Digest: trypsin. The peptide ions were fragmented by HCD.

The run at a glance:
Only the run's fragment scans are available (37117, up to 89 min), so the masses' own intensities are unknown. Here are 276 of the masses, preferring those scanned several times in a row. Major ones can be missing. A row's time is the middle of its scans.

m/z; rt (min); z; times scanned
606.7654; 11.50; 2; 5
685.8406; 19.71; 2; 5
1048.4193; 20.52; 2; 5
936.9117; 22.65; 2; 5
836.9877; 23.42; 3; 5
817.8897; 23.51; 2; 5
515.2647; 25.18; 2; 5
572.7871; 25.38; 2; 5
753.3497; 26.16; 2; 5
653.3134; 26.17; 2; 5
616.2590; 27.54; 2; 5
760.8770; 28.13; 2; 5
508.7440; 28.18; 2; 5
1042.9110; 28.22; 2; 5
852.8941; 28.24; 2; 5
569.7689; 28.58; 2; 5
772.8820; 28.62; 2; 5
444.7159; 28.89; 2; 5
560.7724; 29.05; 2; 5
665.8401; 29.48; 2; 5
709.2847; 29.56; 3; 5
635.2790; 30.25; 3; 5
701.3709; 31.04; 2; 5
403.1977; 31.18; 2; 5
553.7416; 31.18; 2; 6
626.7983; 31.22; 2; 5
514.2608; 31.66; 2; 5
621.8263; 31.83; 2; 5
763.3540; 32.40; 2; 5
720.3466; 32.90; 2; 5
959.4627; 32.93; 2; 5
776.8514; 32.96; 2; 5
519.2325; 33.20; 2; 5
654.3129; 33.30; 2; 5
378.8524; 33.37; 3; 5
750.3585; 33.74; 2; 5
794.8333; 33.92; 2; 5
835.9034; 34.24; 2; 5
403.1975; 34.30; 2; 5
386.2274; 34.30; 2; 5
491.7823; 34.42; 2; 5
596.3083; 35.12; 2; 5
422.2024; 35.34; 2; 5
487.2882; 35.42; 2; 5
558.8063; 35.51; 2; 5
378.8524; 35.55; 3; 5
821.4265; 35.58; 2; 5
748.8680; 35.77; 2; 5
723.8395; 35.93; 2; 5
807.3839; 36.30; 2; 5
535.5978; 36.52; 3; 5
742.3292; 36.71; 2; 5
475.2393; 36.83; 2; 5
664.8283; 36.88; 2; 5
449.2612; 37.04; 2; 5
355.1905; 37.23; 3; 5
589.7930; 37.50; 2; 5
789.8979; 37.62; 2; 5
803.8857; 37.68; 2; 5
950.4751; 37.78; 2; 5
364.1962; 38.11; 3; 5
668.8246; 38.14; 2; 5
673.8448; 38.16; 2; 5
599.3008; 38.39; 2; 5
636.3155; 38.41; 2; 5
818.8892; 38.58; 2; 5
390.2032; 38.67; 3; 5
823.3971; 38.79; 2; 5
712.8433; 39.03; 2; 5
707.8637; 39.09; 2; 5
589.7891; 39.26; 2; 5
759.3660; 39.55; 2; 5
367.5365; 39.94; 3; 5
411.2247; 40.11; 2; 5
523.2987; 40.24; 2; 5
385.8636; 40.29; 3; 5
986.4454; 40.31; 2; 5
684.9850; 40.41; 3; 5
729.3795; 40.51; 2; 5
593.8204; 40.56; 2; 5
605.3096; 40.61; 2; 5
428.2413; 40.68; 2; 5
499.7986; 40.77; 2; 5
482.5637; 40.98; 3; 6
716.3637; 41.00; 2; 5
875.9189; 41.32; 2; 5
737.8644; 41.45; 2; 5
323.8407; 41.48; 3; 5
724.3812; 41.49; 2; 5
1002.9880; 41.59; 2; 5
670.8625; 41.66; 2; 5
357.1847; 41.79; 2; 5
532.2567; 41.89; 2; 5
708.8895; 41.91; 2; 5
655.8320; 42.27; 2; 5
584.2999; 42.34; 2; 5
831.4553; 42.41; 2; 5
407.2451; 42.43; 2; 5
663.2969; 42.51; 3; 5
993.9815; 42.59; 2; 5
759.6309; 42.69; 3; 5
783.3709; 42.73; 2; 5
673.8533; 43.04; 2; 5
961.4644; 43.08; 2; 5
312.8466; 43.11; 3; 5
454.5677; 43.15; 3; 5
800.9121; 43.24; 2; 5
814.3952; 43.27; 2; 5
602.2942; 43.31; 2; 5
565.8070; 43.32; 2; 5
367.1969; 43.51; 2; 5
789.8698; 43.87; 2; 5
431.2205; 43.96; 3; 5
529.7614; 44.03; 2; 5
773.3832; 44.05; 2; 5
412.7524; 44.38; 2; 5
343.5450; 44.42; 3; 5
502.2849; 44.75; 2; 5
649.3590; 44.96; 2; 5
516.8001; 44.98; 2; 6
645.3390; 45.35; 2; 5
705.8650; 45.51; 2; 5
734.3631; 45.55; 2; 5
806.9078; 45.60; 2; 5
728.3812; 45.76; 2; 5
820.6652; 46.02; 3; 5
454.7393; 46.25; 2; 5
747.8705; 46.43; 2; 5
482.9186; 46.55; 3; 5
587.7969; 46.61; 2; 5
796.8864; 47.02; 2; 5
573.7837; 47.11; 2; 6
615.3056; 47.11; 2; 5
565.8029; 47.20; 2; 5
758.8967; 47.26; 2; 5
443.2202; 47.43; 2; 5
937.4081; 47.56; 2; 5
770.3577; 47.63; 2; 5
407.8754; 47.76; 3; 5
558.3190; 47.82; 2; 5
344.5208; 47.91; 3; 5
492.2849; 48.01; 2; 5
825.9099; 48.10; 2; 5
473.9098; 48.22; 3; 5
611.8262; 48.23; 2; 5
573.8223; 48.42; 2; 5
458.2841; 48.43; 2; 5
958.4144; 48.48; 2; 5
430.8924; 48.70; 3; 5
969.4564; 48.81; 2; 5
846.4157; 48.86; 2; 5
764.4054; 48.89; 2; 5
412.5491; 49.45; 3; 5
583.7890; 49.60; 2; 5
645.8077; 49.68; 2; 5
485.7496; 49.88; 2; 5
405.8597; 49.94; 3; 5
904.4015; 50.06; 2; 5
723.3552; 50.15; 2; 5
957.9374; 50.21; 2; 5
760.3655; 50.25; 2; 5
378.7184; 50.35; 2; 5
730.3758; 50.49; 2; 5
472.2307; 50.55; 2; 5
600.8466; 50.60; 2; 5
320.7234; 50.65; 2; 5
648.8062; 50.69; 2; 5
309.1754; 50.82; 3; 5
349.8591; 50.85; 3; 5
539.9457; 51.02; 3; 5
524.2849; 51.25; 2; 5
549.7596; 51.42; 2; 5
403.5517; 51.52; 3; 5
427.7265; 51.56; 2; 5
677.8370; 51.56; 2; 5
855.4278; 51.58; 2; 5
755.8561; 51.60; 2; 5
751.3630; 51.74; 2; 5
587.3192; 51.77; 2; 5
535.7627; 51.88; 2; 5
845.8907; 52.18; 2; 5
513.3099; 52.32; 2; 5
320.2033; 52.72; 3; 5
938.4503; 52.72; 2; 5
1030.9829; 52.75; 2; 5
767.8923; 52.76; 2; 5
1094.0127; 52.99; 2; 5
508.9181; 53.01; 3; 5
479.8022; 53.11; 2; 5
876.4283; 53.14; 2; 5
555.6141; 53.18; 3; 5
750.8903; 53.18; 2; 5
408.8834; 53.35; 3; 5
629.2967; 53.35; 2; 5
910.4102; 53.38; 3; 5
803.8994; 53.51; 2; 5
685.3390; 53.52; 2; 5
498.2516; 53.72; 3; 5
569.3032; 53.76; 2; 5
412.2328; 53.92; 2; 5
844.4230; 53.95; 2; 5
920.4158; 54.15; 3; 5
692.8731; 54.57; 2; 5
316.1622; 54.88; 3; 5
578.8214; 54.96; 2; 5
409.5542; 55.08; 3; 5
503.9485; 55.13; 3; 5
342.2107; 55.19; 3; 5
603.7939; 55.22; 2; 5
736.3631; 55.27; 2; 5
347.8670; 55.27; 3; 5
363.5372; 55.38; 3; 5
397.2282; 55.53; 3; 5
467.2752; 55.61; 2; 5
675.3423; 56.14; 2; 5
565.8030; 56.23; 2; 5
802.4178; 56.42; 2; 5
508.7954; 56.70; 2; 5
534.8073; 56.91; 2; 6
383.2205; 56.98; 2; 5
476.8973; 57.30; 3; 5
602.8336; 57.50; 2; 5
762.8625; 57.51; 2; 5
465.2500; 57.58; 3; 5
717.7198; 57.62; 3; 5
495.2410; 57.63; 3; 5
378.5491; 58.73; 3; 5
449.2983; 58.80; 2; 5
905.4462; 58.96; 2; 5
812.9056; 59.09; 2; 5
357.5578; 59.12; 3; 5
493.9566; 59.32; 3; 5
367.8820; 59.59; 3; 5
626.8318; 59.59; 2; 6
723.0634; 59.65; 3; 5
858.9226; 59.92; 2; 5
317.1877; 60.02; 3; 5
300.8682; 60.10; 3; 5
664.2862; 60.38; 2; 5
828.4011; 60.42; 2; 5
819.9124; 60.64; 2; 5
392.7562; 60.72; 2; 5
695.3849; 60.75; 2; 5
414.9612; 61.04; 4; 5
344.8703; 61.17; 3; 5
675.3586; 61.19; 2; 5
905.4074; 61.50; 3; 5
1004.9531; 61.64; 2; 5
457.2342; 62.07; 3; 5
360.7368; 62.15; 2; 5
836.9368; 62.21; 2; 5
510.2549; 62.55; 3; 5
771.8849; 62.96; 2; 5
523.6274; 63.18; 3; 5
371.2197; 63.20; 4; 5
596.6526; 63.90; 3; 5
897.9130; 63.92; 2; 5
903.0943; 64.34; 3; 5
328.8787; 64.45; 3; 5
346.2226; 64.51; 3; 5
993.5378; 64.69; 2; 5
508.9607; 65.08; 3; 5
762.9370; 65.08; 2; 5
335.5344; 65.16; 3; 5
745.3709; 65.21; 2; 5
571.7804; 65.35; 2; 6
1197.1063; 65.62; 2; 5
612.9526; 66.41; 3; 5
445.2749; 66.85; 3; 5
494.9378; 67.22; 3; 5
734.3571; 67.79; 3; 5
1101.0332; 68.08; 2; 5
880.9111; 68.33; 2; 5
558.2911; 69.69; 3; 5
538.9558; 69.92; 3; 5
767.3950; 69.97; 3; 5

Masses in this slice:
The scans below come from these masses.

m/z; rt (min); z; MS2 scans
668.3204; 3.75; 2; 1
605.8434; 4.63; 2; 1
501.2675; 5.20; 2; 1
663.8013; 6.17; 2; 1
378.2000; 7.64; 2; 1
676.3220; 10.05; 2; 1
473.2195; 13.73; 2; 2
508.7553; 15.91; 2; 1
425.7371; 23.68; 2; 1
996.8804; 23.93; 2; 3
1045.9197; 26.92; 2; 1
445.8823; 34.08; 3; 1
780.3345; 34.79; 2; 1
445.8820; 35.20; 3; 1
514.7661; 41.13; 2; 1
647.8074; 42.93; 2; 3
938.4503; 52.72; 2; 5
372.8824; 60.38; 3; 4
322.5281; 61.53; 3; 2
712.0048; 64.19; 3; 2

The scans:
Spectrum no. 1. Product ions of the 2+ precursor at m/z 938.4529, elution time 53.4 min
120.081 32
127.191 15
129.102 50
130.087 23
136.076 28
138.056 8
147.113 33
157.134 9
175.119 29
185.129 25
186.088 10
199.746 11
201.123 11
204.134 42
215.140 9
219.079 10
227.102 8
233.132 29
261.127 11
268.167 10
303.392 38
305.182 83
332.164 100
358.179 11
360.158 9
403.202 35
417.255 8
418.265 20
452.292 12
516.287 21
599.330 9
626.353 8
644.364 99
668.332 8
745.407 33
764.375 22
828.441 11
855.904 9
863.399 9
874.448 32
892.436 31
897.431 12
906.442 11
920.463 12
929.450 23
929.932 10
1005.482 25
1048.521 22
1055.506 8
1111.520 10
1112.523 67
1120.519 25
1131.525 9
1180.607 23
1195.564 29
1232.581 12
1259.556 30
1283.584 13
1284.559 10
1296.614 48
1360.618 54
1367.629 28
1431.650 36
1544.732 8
Candidate sequences:
1. IAM[+15.9949]LATMGYM[+31.9898]TPEITGK (confidence 0.50)
2. IAM[+15.9949]LATM[+31.9898]GYMTPEITGK (confidence 0.35)
Identified fragments (first sequence): y1-H2O at 129.102 | y1-NH3 at 130.087 | Imm-Y at 136.076 | y1 at 147.113 | a2 at 157.134 | b2 at 185.129 | y2 at 204.134 | internal IT at 215.140 | internal AM[+15.9949] at 219.079 | internal PE at 227.102 | internal M[+15.9949]L-CO at 233.132 | internal M[+15.9949]L at 261.127 | b3-CH4SO at 268.167 | y3 at 305.182 | b3 at 332.164 | internal AM[+15.9949]LA at 403.202 | y4 at 418.265 | b5 at 516.287 | y6-H2O at 626.353 | y6 at 644.364 | y7 at 745.407 | precursor-H2O++ at 929.450 | precursor-NH3++ at 929.932 | y11 at 1259.556 | y12 at 1360.618 | y13 at 1431.650 | y14 at 1544.732

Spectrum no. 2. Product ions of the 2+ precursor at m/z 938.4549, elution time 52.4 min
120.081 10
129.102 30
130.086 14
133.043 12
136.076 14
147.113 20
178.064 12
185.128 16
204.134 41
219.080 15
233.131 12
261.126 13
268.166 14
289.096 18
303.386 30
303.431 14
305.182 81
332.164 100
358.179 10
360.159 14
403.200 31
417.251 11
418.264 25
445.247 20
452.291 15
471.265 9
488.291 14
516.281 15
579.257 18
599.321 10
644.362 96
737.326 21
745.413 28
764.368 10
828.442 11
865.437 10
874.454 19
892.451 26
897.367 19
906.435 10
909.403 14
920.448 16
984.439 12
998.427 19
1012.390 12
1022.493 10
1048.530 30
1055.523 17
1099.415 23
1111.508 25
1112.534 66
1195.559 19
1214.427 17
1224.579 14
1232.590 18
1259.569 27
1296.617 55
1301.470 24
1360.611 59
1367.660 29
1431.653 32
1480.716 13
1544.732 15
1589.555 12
Candidate sequences:
1. IAM[+15.9949]LATMGYM[+31.9898]TPEITGK (confidence 0.55)
2. IAM[+15.9949]LATM[+31.9898]GYMTPEITGK (confidence 0.35)
Identified fragments (first sequence): y1-H2O at 129.102 | y1-NH3 at 130.086 | Imm-Y at 136.076 | y1 at 147.113 | b2 at 185.128 | y2 at 204.134 | internal AM[+15.9949] at 219.080 | internal M[+15.9949]L-CO at 233.131 | internal M[+15.9949]L at 261.126 | b3-CH4SO at 268.166 | y3 at 305.182 | b3 at 332.164 | internal AM[+15.9949]LA at 403.200 | a4 at 417.251 | y4 at 418.264 | b4 at 445.247 | a5 at 488.291 | b5 at 516.281 | b6-H2O at 599.321 | y6 at 644.362 | y7 at 745.413 | y11 at 1259.569 | y12 at 1360.611 | y13 at 1431.653 | y14 at 1544.732

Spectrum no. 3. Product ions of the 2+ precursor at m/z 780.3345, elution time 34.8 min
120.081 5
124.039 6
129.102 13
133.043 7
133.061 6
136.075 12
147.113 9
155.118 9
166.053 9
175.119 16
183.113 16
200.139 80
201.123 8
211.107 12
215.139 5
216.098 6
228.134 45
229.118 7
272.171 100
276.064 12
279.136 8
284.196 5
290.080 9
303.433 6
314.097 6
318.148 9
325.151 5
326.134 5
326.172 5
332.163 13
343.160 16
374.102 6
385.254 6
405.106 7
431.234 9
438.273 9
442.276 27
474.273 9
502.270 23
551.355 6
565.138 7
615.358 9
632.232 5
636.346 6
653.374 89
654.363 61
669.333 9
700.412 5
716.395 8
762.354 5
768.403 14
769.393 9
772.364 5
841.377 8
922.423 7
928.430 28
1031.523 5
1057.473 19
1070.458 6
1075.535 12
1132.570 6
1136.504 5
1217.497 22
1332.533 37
Candidate sequences:
1. NLDC[+57.0215]EC[+57.0215]DPNGIPR (confidence 0.99)
Identified fragments: Imm-C(cam) at 133.043 | y1 at 175.119 | a2 at 200.139 | internal LD-CO at 201.123 | b2-NH3 at 211.107 | b2 at 228.134 | internal LD at 229.118 | y2 at 272.171 | internal DC[+57.0215] at 276.064 | internal C[+57.0215]E at 290.080 | b3-H2O at 325.151 | b3-NH3 at 326.134 | b3 at 343.160 | y3 at 385.254 | internal DC[+57.0215]E at 405.106 | y4 at 442.276 | internal DC[+57.0215]EC[+57.0215] at 565.138 | b5 at 632.232 | y6-NH3 at 636.346 | y6 at 653.374 | y7 at 768.403 | y8 at 928.430 | y9 at 1057.473 | y10 at 1217.497 | y11 at 1332.533

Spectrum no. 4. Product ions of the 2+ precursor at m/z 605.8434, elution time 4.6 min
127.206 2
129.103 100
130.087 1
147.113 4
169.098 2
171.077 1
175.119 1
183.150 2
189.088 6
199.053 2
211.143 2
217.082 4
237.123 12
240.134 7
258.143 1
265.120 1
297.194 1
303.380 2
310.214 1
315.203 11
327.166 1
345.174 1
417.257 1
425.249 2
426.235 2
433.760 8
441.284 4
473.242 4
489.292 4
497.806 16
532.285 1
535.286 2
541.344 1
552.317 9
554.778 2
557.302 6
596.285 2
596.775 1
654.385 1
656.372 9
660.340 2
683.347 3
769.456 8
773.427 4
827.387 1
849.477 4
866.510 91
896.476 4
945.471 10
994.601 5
Candidate sequences:
1. SEKPIVNQPAK (confidence 0.99)
Identified fragments: y1-H2O at 129.103 | y1-NH3 at 130.087 | y1 at 147.113 | internal PA at 169.098 | internal PI-CO at 183.150 | a2 at 189.088 | internal PI at 211.143 | b2 at 217.082 | internal EK-H2O at 240.134 | internal EK at 258.143 | y3-H2O at 297.194 | internal PIV at 310.214 | y3 at 315.203 | b3-H2O at 327.166 | b3 at 345.174 | y8-NH3++ at 425.249 | y4-NH3 at 426.235 | y8++ at 433.760 | y9-NH3++ at 489.292 | y9++ at 497.806 | internal PIVNQ at 552.317 | y5 at 557.302 | b6 at 654.385 | y6 at 656.372 | y7 at 769.456 | y8-NH3 at 849.477 | y8 at 866.510 | b8 at 896.476 | y9 at 994.601

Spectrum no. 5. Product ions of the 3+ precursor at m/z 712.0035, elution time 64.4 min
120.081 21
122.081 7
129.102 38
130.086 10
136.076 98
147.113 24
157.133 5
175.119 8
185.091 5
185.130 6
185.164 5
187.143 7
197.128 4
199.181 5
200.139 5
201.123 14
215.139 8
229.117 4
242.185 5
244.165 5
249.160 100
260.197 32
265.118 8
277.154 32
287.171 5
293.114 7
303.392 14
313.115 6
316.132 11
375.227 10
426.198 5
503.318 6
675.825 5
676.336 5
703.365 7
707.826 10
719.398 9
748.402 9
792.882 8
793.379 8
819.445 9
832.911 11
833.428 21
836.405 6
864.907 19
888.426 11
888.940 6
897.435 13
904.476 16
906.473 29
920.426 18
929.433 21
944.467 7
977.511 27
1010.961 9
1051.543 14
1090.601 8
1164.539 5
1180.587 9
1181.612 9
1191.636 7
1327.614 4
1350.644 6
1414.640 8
Candidate sequences:
1. LYEGSGLSMEFSNSEKDLK (confidence 0.99)
Identified fragments: Imm-F at 120.081 | y1-H2O at 129.102 | y1-NH3 at 130.086 | Imm-Y at 136.076 | y1 at 147.113 | internal LS at 201.123 | internal DL at 229.117 | y2-H2O at 242.185 | a2 at 249.160 | y2 at 260.197 | internal YE-CO at 265.118 | b2 at 277.154 | internal YE at 293.114 | y3 at 375.227 | y4 at 503.318 | y12++ at 707.826 | y6 at 719.398 | y14++ at 792.882 | y14++ isotope at 793.379 | y7 at 833.428 | y15++ at 836.405 | y16++ at 864.907 | b9-H2O at 920.426 | y17++ at 929.433 | y18++ at 1010.961 | y11 at 1327.614 | y12 at 1414.640

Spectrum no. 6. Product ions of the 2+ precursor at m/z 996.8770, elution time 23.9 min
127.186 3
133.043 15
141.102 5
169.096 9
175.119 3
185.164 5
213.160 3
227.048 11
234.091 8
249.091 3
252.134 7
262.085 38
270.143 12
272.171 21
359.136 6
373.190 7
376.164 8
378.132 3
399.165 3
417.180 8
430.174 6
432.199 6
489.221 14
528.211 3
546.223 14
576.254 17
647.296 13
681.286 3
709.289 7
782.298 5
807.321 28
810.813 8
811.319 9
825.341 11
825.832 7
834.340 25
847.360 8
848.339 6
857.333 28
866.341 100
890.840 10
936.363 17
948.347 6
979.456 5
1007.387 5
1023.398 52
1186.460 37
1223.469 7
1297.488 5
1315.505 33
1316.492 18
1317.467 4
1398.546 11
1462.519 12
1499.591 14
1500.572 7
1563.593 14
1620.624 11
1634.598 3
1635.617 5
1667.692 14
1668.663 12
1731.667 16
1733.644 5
Candidate sequences: not identified

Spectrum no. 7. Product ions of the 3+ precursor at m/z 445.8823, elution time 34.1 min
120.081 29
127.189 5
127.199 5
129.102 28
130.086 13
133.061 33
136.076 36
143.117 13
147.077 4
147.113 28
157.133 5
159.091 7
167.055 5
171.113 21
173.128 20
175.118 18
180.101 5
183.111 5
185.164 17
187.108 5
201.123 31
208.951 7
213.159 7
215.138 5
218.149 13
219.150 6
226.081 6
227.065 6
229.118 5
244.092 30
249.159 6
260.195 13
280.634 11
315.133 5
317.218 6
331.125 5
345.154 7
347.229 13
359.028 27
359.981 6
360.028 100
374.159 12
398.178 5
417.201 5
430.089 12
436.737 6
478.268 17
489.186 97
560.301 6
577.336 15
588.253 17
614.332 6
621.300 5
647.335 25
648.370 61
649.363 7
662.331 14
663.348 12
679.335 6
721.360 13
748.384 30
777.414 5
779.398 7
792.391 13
Candidate sequences:
1. RGC[+57.0215]DVTSNEVAK (confidence 0.99)
Identified fragments: y1-H2O at 129.102 | y1-NH3 at 130.086 | y1 at 147.113 | y2-NH3 at 201.123 | y2 at 218.149 | y3 at 317.218 | internal SNE at 331.125 | b6++ at 345.154 | b3 at 374.159 | b4 at 489.186 | y5 at 560.301 | b5 at 588.253 | y6 at 647.335 | y7 at 748.384

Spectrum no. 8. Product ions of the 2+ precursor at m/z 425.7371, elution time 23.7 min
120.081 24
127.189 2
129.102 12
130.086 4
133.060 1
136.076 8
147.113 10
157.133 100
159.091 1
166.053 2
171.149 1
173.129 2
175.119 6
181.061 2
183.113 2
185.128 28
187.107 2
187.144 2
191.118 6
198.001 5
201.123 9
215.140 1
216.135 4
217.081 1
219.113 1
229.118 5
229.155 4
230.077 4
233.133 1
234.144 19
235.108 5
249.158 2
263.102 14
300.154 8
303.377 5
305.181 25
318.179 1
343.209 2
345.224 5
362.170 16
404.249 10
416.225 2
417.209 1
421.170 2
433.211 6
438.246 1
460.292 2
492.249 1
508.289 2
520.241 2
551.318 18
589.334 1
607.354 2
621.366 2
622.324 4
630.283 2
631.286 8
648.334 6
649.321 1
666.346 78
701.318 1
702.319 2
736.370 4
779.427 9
Candidate sequences:
1. ALDFVASK (confidence 0.99)
Identified fragments: Imm-F at 120.081 | y1-H2O at 129.102 | y1-NH3 at 130.086 | y1 at 147.113 | a2 at 157.133 | b2 at 185.128 | internal LD-CO at 201.123 | y2-H2O at 216.135 | internal LD at 229.118 | y2 at 234.144 | internal DF-CO at 235.108 | internal DF at 263.102 | b3 at 300.154 | y3 at 305.181 | internal FVA at 318.179 | internal DFV at 362.170 | y4 at 404.249 | internal DFVA at 433.211 | y5 at 551.318 | y6-H2O at 648.334 | y6-NH3 at 649.321 | y6 at 666.346 | y7 at 779.427

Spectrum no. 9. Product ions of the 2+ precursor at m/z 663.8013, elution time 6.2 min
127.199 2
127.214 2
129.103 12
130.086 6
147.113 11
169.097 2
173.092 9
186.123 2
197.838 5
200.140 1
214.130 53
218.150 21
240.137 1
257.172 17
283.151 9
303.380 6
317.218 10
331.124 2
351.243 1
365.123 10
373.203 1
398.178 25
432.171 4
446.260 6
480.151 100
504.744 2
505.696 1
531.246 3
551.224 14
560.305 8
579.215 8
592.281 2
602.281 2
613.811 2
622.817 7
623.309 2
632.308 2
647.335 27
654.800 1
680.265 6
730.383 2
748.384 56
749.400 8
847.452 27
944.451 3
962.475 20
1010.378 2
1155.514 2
Relative to scan 7, this peptide measures about 9.04 Da lighter. Shared peaks include scan 7's y1, y2, y3, y5, y6 and y7. Moved by the same mass: scan 7's b3 to 365.123, b4 to 480.151, b5 to 579.215.
Candidate sequences:
1. RGC[+47.9847]DVTSNEVAK (confidence 0.85)
Identified fragments: y1-H2O at 129.103 | y1-NH3 at 130.086 | y1 at 147.113 | y2-H2O at 200.140 | b2 at 214.130 | y2 at 218.150 | y3 at 317.218 | internal SNE at 331.124 | b3 at 365.123 | b8-H2O++ at 432.171 | y4 at 446.260 | b4 at 480.151 | b9++ at 505.696 | a5 at 551.224 | y5 at 560.305 | b5 at 579.215 | y6 at 647.335 | precursor-H2O++ at 654.800 | b6 at 680.265 | y7 at 748.384 | y8 at 847.452 | y9 at 962.475 | b9 at 1010.378

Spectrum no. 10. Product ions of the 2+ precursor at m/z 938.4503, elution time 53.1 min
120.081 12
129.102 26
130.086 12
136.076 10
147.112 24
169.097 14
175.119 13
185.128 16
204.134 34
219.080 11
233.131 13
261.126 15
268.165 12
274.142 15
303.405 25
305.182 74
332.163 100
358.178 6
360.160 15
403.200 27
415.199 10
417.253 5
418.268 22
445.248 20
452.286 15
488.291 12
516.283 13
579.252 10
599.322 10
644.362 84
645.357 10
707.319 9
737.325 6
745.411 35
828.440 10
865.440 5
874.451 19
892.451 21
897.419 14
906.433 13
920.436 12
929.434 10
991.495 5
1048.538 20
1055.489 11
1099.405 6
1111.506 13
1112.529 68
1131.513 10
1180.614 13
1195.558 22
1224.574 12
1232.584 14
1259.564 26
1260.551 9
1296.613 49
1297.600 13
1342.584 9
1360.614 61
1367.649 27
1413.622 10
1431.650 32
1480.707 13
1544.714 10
Candidate sequences:
1. IAM[+15.9949]LATMGYM[+31.9898]TPEITGK (confidence 0.70)
2. IAM[+15.9949]LATM[+31.9898]GYMTPEITGK (confidence 0.20)
Identified fragments (first sequence): y1-H2O at 129.102 | y1-NH3 at 130.086 | Imm-Y at 136.076 | y1 at 147.112 | b2 at 185.128 | y2 at 204.134 | internal AM[+15.9949] at 219.080 | internal M[+15.9949]L-CO at 233.131 | internal M[+15.9949]L at 261.126 | b3-CH4SO at 268.165 | y3 at 305.182 | b3 at 332.163 | internal AM[+15.9949]LA at 403.200 | a4 at 417.253 | y4 at 418.268 | b4 at 445.248 | b5-CH4SO at 452.286 | a5 at 488.291 | b5 at 516.283 | b6-H2O at 599.322 | y6 at 644.362 | y13-H2O++ at 707.319 | y7 at 745.411 | precursor-H2O++ at 929.434 | y10-NH3 at 1111.506 | y11 at 1259.564 | y12 at 1360.614 | y13 at 1431.650

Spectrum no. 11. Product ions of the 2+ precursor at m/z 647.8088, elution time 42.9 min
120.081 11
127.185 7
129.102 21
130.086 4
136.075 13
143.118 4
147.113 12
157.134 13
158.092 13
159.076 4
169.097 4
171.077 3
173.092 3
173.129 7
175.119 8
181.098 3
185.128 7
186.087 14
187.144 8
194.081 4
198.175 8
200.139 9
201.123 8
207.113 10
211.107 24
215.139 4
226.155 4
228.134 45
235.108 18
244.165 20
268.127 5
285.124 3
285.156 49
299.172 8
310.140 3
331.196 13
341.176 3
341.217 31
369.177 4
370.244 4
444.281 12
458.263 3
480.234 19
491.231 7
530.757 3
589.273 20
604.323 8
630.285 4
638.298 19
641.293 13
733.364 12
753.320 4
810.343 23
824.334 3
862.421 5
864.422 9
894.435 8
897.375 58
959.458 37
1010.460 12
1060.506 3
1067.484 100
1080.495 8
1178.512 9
Candidate sequences:
1. VQGLSGDFC[+57.0215]SPK (confidence 0.99)
Identified fragments: Imm-F at 120.081 | y1-H2O at 129.102 | y1-NH3 at 130.086 | y1 at 147.113 | internal QG-CO at 158.092 | internal LS-CO at 173.129 | internal QG at 186.087 | a2 at 200.139 | internal LS at 201.123 | b2-NH3 at 211.107 | y2-H2O at 226.155 | b2 at 228.134 | y2 at 244.165 | b3-NH3 at 268.127 | b3 at 285.156 | internal QGL at 299.172 | y3 at 331.196 | y4 at 491.231 | y11-H2O++ at 589.273 | y5 at 638.298 | y6 at 753.320 | y7 at 810.343 | y8 at 897.375 | y9 at 1010.460 | y10 at 1067.484 | y11-NH3 at 1178.512

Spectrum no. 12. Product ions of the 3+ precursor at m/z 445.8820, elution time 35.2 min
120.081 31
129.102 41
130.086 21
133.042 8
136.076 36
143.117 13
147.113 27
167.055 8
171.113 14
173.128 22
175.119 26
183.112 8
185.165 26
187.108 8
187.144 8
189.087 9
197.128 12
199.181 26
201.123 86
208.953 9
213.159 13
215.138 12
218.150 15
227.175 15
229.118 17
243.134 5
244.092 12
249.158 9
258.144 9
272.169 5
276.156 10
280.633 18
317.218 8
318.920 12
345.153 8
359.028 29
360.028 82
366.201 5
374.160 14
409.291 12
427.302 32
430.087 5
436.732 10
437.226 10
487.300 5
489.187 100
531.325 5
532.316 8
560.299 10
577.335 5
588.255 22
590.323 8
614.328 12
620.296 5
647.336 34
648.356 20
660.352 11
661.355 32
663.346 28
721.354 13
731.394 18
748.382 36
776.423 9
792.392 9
The same precursor as scan 7. The peaks in common include scan 7's b5, b6++, y1, y2, y3, y5, y6 and y7.
Candidate sequences:
1. RGC[+57.0215]DVTSNEVAK (confidence 0.99)
Identified fragments: y1-H2O at 129.102 | y1-NH3 at 130.086 | Imm-C(cam) at 133.042 | y1 at 147.113 | y2-NH3 at 201.123 | y2 at 218.150 | y3 at 317.218 | b6++ at 345.153 | b3 at 374.160 | b4 at 489.187 | y5 at 560.299 | b5 at 588.255 | y6 at 647.336 | y7 at 748.382

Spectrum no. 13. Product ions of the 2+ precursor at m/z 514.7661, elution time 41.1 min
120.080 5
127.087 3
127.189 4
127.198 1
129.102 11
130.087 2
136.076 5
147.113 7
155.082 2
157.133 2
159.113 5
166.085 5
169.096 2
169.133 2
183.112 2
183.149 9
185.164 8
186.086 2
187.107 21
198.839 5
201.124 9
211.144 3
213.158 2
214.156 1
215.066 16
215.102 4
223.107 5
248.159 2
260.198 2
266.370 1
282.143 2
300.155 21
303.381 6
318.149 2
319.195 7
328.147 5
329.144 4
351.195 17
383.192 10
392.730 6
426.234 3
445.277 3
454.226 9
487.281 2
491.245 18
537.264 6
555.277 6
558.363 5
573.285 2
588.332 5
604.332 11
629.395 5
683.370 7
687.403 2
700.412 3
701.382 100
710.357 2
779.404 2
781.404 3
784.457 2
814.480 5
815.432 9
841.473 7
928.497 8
Candidate sequences:
1. [+42.0106]-GDIPIGDATK (confidence 0.99)
Identified fragments: y1-H2O at 129.102 | y1-NH3 at 130.087 | y1 at 147.113 | internal IP-CO at 183.149 | internal IP at 211.144 | b2 at 215.066 | y2 at 248.159 | a3 at 300.155 | y3 at 319.195 | b3 at 328.147 | y7++ at 351.195 | internal PIGD at 383.192 | internal PIGDA at 454.226 | y5 at 491.245 | internal PIGDAT at 555.277 | y6 at 604.332 | y7-H2O at 683.370 | y7 at 701.382

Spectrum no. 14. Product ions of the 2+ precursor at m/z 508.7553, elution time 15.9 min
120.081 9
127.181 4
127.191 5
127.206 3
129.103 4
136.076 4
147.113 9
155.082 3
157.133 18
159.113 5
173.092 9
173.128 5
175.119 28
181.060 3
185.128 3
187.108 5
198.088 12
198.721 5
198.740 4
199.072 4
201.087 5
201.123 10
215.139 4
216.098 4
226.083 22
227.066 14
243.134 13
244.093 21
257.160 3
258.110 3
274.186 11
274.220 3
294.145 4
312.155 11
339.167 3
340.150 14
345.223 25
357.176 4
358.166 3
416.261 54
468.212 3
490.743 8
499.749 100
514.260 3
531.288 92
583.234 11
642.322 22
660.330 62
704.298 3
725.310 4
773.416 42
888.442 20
Candidate sequences:
1. QDLEDAAVR (confidence 0.99)
Identified fragments: y1 at 175.119 | internal LE-CO at 215.139 | a2 at 216.098 | b2-H2O at 226.083 | b2-NH3 at 227.066 | internal LE at 243.134 | b2 at 244.093 | y2-NH3 at 257.160 | internal DAA at 258.110 | y2 at 274.186 | b3-H2O at 339.167 | b3-NH3 at 340.150 | y3 at 345.223 | b3 at 357.176 | y4 at 416.261 | b4-H2O at 468.212 | precursor-H2O++ at 499.749 | y5-NH3 at 514.260 | y5 at 531.288 | b5-H2O at 583.234 | y6-H2O at 642.322 | y6 at 660.330 | b7-H2O at 725.310 | y7 at 773.416 | y8 at 888.442

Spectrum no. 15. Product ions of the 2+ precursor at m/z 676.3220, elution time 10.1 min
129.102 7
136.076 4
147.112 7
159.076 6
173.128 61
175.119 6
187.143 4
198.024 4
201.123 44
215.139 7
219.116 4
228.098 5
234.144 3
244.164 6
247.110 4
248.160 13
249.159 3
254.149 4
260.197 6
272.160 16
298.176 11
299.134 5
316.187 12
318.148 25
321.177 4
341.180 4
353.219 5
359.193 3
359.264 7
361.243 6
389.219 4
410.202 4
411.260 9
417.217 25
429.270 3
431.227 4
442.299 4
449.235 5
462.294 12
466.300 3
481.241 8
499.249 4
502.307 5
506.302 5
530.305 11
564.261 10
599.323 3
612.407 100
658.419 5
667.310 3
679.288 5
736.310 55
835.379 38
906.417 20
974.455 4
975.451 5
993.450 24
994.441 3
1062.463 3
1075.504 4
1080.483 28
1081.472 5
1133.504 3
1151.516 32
Candidate sequences:
1. SIASSAVGDDQSSK (confidence 0.99)
Identified fragments: y1-H2O at 129.102 | y1 at 147.112 | internal AS at 159.076 | a2 at 173.128 | b2 at 201.123 | y2 at 234.144 | a3 at 244.164 | b3-H2O at 254.149 | b3 at 272.160 | y3 at 321.177 | b4-H2O at 341.180 | b4 at 359.193 | y4-H2O at 431.227 | y4 at 449.235 | b6-H2O at 499.249 | y5 at 564.261 | precursor-H2O++ at 667.310 | y6 at 679.288 | y7 at 736.310 | y8 at 835.379 | y9 at 906.417 | y10 at 993.450 | y11-H2O at 1062.463 | y11 at 1080.483 | y12-H2O at 1133.504 | y12 at 1151.516

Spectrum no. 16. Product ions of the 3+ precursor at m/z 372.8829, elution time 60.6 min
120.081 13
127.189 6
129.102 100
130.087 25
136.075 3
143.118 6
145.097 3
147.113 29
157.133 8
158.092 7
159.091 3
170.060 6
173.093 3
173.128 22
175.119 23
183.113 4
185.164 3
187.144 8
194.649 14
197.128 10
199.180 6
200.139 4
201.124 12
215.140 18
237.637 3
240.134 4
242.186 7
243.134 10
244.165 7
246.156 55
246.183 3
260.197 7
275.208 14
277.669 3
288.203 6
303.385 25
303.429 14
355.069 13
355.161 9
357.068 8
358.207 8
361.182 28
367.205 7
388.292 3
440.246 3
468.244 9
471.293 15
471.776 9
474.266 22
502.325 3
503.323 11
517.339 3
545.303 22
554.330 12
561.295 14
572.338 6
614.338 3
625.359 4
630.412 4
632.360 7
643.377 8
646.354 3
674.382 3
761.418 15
Candidate sequences:
1. KATGLTALDAR (confidence 0.99)
Identified fragments: y1-NH3 at 158.092 | y1 at 175.119 | b2-NH3 at 183.113 | b2 at 200.139 | y4++ at 237.637 | y2 at 246.156 | b6-H2O++ at 277.669 | b4 at 358.207 | y3 at 361.182 | precursor-NH3+++ at 367.205 | b5 at 471.293 | y4 at 474.266 | y5 at 545.303 | b6-H2O at 554.330 | b6 at 572.338 | b7 at 643.377 | y6 at 646.354

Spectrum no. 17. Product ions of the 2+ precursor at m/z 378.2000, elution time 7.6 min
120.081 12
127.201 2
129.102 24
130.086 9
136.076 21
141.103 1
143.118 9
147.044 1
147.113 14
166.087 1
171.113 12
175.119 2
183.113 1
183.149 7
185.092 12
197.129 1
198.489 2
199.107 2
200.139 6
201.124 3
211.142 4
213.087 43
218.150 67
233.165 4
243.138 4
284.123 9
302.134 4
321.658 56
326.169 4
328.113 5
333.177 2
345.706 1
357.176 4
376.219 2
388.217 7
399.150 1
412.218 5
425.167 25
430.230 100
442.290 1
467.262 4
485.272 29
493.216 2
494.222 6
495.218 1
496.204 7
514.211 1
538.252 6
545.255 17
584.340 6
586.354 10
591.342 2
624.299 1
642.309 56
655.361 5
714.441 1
Candidate sequences:
1. IPDPDAK (confidence 0.95)
Identified fragments: y1-H2O at 129.102 | y1-NH3 at 130.086 | y1 at 147.113 | a2 at 183.149 | internal PD-CO at 185.092 | y2-H2O at 200.139 | y2-NH3 at 201.124 | b2 at 211.142 | internal PD at 213.087 | y2 at 218.150 | internal PDA at 284.123 | y6++ at 321.658 | b3 at 326.169 | internal DPD at 328.113 | y3 at 333.177 | internal DPDA at 399.150 | y4-H2O at 412.218 | internal PDPD at 425.167 | y4 at 430.230 | internal PDPDA at 496.204 | b5 at 538.252 | y5 at 545.255 | y6-H2O at 624.299 | y6 at 642.309

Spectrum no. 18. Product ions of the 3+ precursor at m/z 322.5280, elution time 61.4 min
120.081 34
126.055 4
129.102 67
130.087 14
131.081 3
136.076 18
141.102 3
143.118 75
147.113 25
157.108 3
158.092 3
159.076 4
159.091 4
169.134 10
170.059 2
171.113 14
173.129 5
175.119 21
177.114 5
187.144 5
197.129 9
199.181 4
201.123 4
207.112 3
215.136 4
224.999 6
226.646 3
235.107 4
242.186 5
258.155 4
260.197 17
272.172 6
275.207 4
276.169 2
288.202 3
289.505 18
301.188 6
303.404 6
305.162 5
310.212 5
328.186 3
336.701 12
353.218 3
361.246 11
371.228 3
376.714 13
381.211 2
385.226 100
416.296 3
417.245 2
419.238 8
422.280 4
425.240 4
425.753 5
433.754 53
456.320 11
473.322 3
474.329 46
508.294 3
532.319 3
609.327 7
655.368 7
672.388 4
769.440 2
Candidate sequences:
1. VPPPRFPR (confidence 0.99)
Identified fragments: Imm-F at 120.081 | y1-H2O at 157.108 | y1-NH3 at 158.092 | a2 at 169.134 | y1 at 175.119 | b2 at 197.129 | y2 at 272.172 | b3-H2O at 276.169 | y7+++ at 289.505 | y5-NH3++ at 328.186 | y5++ at 336.701 | y6-NH3++ at 376.714 | y6++ at 385.226 | y3 at 419.238 | y7-NH3++ at 425.240 | y7++ at 433.754 | y5-NH3 at 655.368 | y5 at 672.388 | y6 at 769.440

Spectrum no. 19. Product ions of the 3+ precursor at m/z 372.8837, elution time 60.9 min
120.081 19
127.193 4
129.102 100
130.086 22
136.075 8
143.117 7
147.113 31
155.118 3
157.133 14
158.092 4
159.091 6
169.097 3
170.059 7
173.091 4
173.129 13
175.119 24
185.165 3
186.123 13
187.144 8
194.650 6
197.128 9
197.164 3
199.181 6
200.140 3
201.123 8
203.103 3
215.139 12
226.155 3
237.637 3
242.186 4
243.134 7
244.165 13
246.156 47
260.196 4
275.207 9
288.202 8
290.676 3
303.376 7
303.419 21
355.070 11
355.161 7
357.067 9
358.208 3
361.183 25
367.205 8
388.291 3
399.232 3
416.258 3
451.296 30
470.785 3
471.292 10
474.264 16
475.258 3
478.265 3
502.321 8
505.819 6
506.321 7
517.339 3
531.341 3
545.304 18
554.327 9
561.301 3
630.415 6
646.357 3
Same precursor as scan 16 and at about the same time. The peaks in common include scan 16's b5, y1, y2, y3, y4, y4++, y5 and y6.
Candidate sequences:
1. KATGLTALDAR (confidence 0.99)
Identified fragments: y1-NH3 at 158.092 | y1 at 175.119 | b2 at 200.140 | y4++ at 237.637 | y2 at 246.156 | b4 at 358.208 | y3 at 361.183 | precursor-NH3+++ at 367.205 | b5 at 471.292 | y4 at 474.264 | y5 at 545.304 | b6-H2O at 554.327 | y6 at 646.357

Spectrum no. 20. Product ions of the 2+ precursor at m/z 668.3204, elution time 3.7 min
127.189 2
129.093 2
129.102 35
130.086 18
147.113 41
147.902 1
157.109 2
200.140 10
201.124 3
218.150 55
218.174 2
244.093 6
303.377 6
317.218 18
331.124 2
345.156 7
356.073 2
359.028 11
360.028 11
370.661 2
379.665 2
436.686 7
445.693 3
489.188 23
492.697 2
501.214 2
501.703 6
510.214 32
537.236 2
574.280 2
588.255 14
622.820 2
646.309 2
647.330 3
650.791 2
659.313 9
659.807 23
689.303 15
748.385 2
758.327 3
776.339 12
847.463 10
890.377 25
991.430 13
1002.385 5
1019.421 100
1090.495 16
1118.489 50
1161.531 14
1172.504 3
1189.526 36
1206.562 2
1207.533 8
Same neutral mass as scan 7, at another charge, but 30 min earlier. Recurring here: scan 7's b4, b5, b6++, y1, y2, y3, y6 and y7.
Candidate sequences:
1. RGC[+57.0215]DVTSNEVAK (confidence 0.99)
Identified fragments: y1-H2O at 129.102 | y1-NH3 at 130.086 | y1 at 147.113 | y2-H2O at 200.140 | y2-NH3 at 201.124 | y2 at 218.150 | internal NE at 244.093 | y3 at 317.218 | internal SNE at 331.124 | b6++ at 345.156 | b7-H2O++ at 379.665 | b8-H2O++ at 436.686 | b8++ at 445.693 | b4 at 489.188 | b9-NH3++ at 501.703 | b9++ at 510.214 | b5 at 588.255 | y6 at 647.330 | precursor-H2O++ at 659.313 | precursor-NH3++ at 659.807 | b6 at 689.303 | y7 at 748.385 | b7-H2O at 758.327 | b7 at 776.339 | b8 at 890.377 | a9 at 991.430 | b9-NH3 at 1002.385 | b9 at 1019.421 | a10 at 1090.495 | b10 at 1118.489 | a11 at 1161.531 | b11-NH3 at 1172.504 | b11 at 1189.526

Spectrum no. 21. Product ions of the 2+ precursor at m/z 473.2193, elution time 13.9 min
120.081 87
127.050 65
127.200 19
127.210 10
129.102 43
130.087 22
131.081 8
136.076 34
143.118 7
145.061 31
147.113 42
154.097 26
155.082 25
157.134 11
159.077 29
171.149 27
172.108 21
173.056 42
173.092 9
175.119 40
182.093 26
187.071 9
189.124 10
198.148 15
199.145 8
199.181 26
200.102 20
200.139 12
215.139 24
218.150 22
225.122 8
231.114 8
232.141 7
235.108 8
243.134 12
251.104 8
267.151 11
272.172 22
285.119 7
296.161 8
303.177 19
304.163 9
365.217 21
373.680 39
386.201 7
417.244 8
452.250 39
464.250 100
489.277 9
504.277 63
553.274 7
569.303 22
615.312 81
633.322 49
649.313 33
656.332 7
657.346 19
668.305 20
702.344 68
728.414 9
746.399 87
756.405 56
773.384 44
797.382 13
Candidate sequences:
1. GDASYSFAK (confidence 0.99)
Identified fragments: Imm-F at 120.081 | y1-H2O at 129.102 | y1-NH3 at 130.087 | Imm-Y at 136.076 | a2 at 145.061 | y1 at 147.113 | b2 at 173.056 | y2-H2O at 200.139 | y2 at 218.150 | y3 at 365.217 | y4 at 452.250 | y5 at 615.312 | y6 at 702.344 | y7 at 773.384

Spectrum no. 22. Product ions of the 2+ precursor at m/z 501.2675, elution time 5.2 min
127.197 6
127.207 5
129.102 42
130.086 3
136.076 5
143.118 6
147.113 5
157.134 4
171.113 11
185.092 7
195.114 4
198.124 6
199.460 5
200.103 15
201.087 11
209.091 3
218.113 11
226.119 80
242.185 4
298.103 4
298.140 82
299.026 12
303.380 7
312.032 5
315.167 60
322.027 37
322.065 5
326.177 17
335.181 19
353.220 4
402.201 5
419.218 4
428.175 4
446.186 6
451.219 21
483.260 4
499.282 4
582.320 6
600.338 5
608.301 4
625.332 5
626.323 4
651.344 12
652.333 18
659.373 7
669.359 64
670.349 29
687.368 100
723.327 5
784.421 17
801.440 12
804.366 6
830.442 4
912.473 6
Candidate sequences:
1. KLEQTSPQA (confidence 0.99)
Identified fragments: internal SP at 185.092 | internal PQ-CO at 198.124 | y2-H2O at 200.103 | y2-NH3 at 201.087 | y2 at 218.113 | internal PQ at 226.119 | b2 at 242.185 | y3-NH3 at 298.140 | y3 at 315.167 | b6-H2O++ at 335.181 | b3-H2O at 353.220 | y4 at 402.201 | internal EQTS at 446.186 | b4 at 499.282 | b5-H2O at 582.320 | b5 at 600.338 | a6 at 659.373 | b6-H2O at 669.359 | b6-NH3 at 670.349 | b6 at 687.368 | b7 at 784.421 | b8 at 912.473

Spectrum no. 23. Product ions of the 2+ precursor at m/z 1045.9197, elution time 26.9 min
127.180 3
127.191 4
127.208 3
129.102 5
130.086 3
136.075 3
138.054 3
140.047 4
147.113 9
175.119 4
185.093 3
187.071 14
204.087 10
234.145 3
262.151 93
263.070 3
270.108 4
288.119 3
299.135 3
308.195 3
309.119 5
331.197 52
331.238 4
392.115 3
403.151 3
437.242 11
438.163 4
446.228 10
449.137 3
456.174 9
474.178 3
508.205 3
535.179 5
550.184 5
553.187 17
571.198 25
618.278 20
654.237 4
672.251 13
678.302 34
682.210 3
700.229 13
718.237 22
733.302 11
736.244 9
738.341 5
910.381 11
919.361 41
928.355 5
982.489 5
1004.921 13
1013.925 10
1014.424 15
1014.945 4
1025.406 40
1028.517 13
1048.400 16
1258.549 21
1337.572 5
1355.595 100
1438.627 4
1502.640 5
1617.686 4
Candidate sequences:
1. EGTGEDM[+15.9949]PPLEGEDGDDPSK (confidence 0.99)
Identified fragments: y1-H2O at 129.102 | y1-NH3 at 130.086 | y1 at 147.113 | internal PS at 185.093 | b2 at 187.071 | y2 at 234.145 | internal DM[+15.9949] at 263.070 | b3-H2O at 270.108 | b3 at 288.119 | internal PPL at 308.195 | y3 at 331.197 | internal EDM[+15.9949] at 392.115 | internal PPLE at 437.242 | y4 at 446.228 | internal GEDM[+15.9949] at 449.137 | b5-H2O at 456.174 | b5 at 474.178 | b6-H2O at 571.198 | y6 at 618.278 | b7-CH4SO at 672.251 | y13++ at 678.302 | b7-H2O at 718.237 | y7 at 733.302 | b7 at 736.244 | y9 at 919.361 | precursor-CH4SO++ at 1013.925 | precursor-CH4SO++ isotope at 1014.424 | b10-H2O at 1025.406 | y10 at 1048.400 | y12 at 1258.549 | y13-H2O at 1337.572 | y13 at 1355.595 | y14-CH4SO at 1438.627 | y14 at 1502.640 | y15 at 1617.686

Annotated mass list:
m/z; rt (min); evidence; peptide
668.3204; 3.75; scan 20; RGC[+57.0215]DVTSNEVAK
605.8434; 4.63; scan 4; SEKPIVNQPAK
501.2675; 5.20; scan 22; KLEQTSPQA
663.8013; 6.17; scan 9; RGC[+47.9847]DVTSNEVAK
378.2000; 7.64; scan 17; IPDPDAK
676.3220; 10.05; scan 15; SIASSAVGDDQSSK
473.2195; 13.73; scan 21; GDASYSFAK
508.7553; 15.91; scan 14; QDLEDAAVR
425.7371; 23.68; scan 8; ALDFVASK
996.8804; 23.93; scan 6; not assigned
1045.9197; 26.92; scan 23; EGTGEDM[+15.9949]PPLEGEDGDDPSK
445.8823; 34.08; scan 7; RGC[+57.0215]DVTSNEVAK
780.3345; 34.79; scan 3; NLDC[+57.0215]EC[+57.0215]DPNGIPR
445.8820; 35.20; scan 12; RGC[+57.0215]DVTSNEVAK
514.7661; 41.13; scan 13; [+42.0106]-GDIPIGDATK
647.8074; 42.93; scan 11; VQGLSGDFC[+57.0215]SPK
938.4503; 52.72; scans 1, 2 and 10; IAM[+15.9949]LATMGYM[+31.9898]TPEITGK (site uncertain)
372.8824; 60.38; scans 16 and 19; KATGLTALDAR
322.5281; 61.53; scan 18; VPPPRFPR
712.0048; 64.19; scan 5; LYEGSGLSMEFSNSEKDLK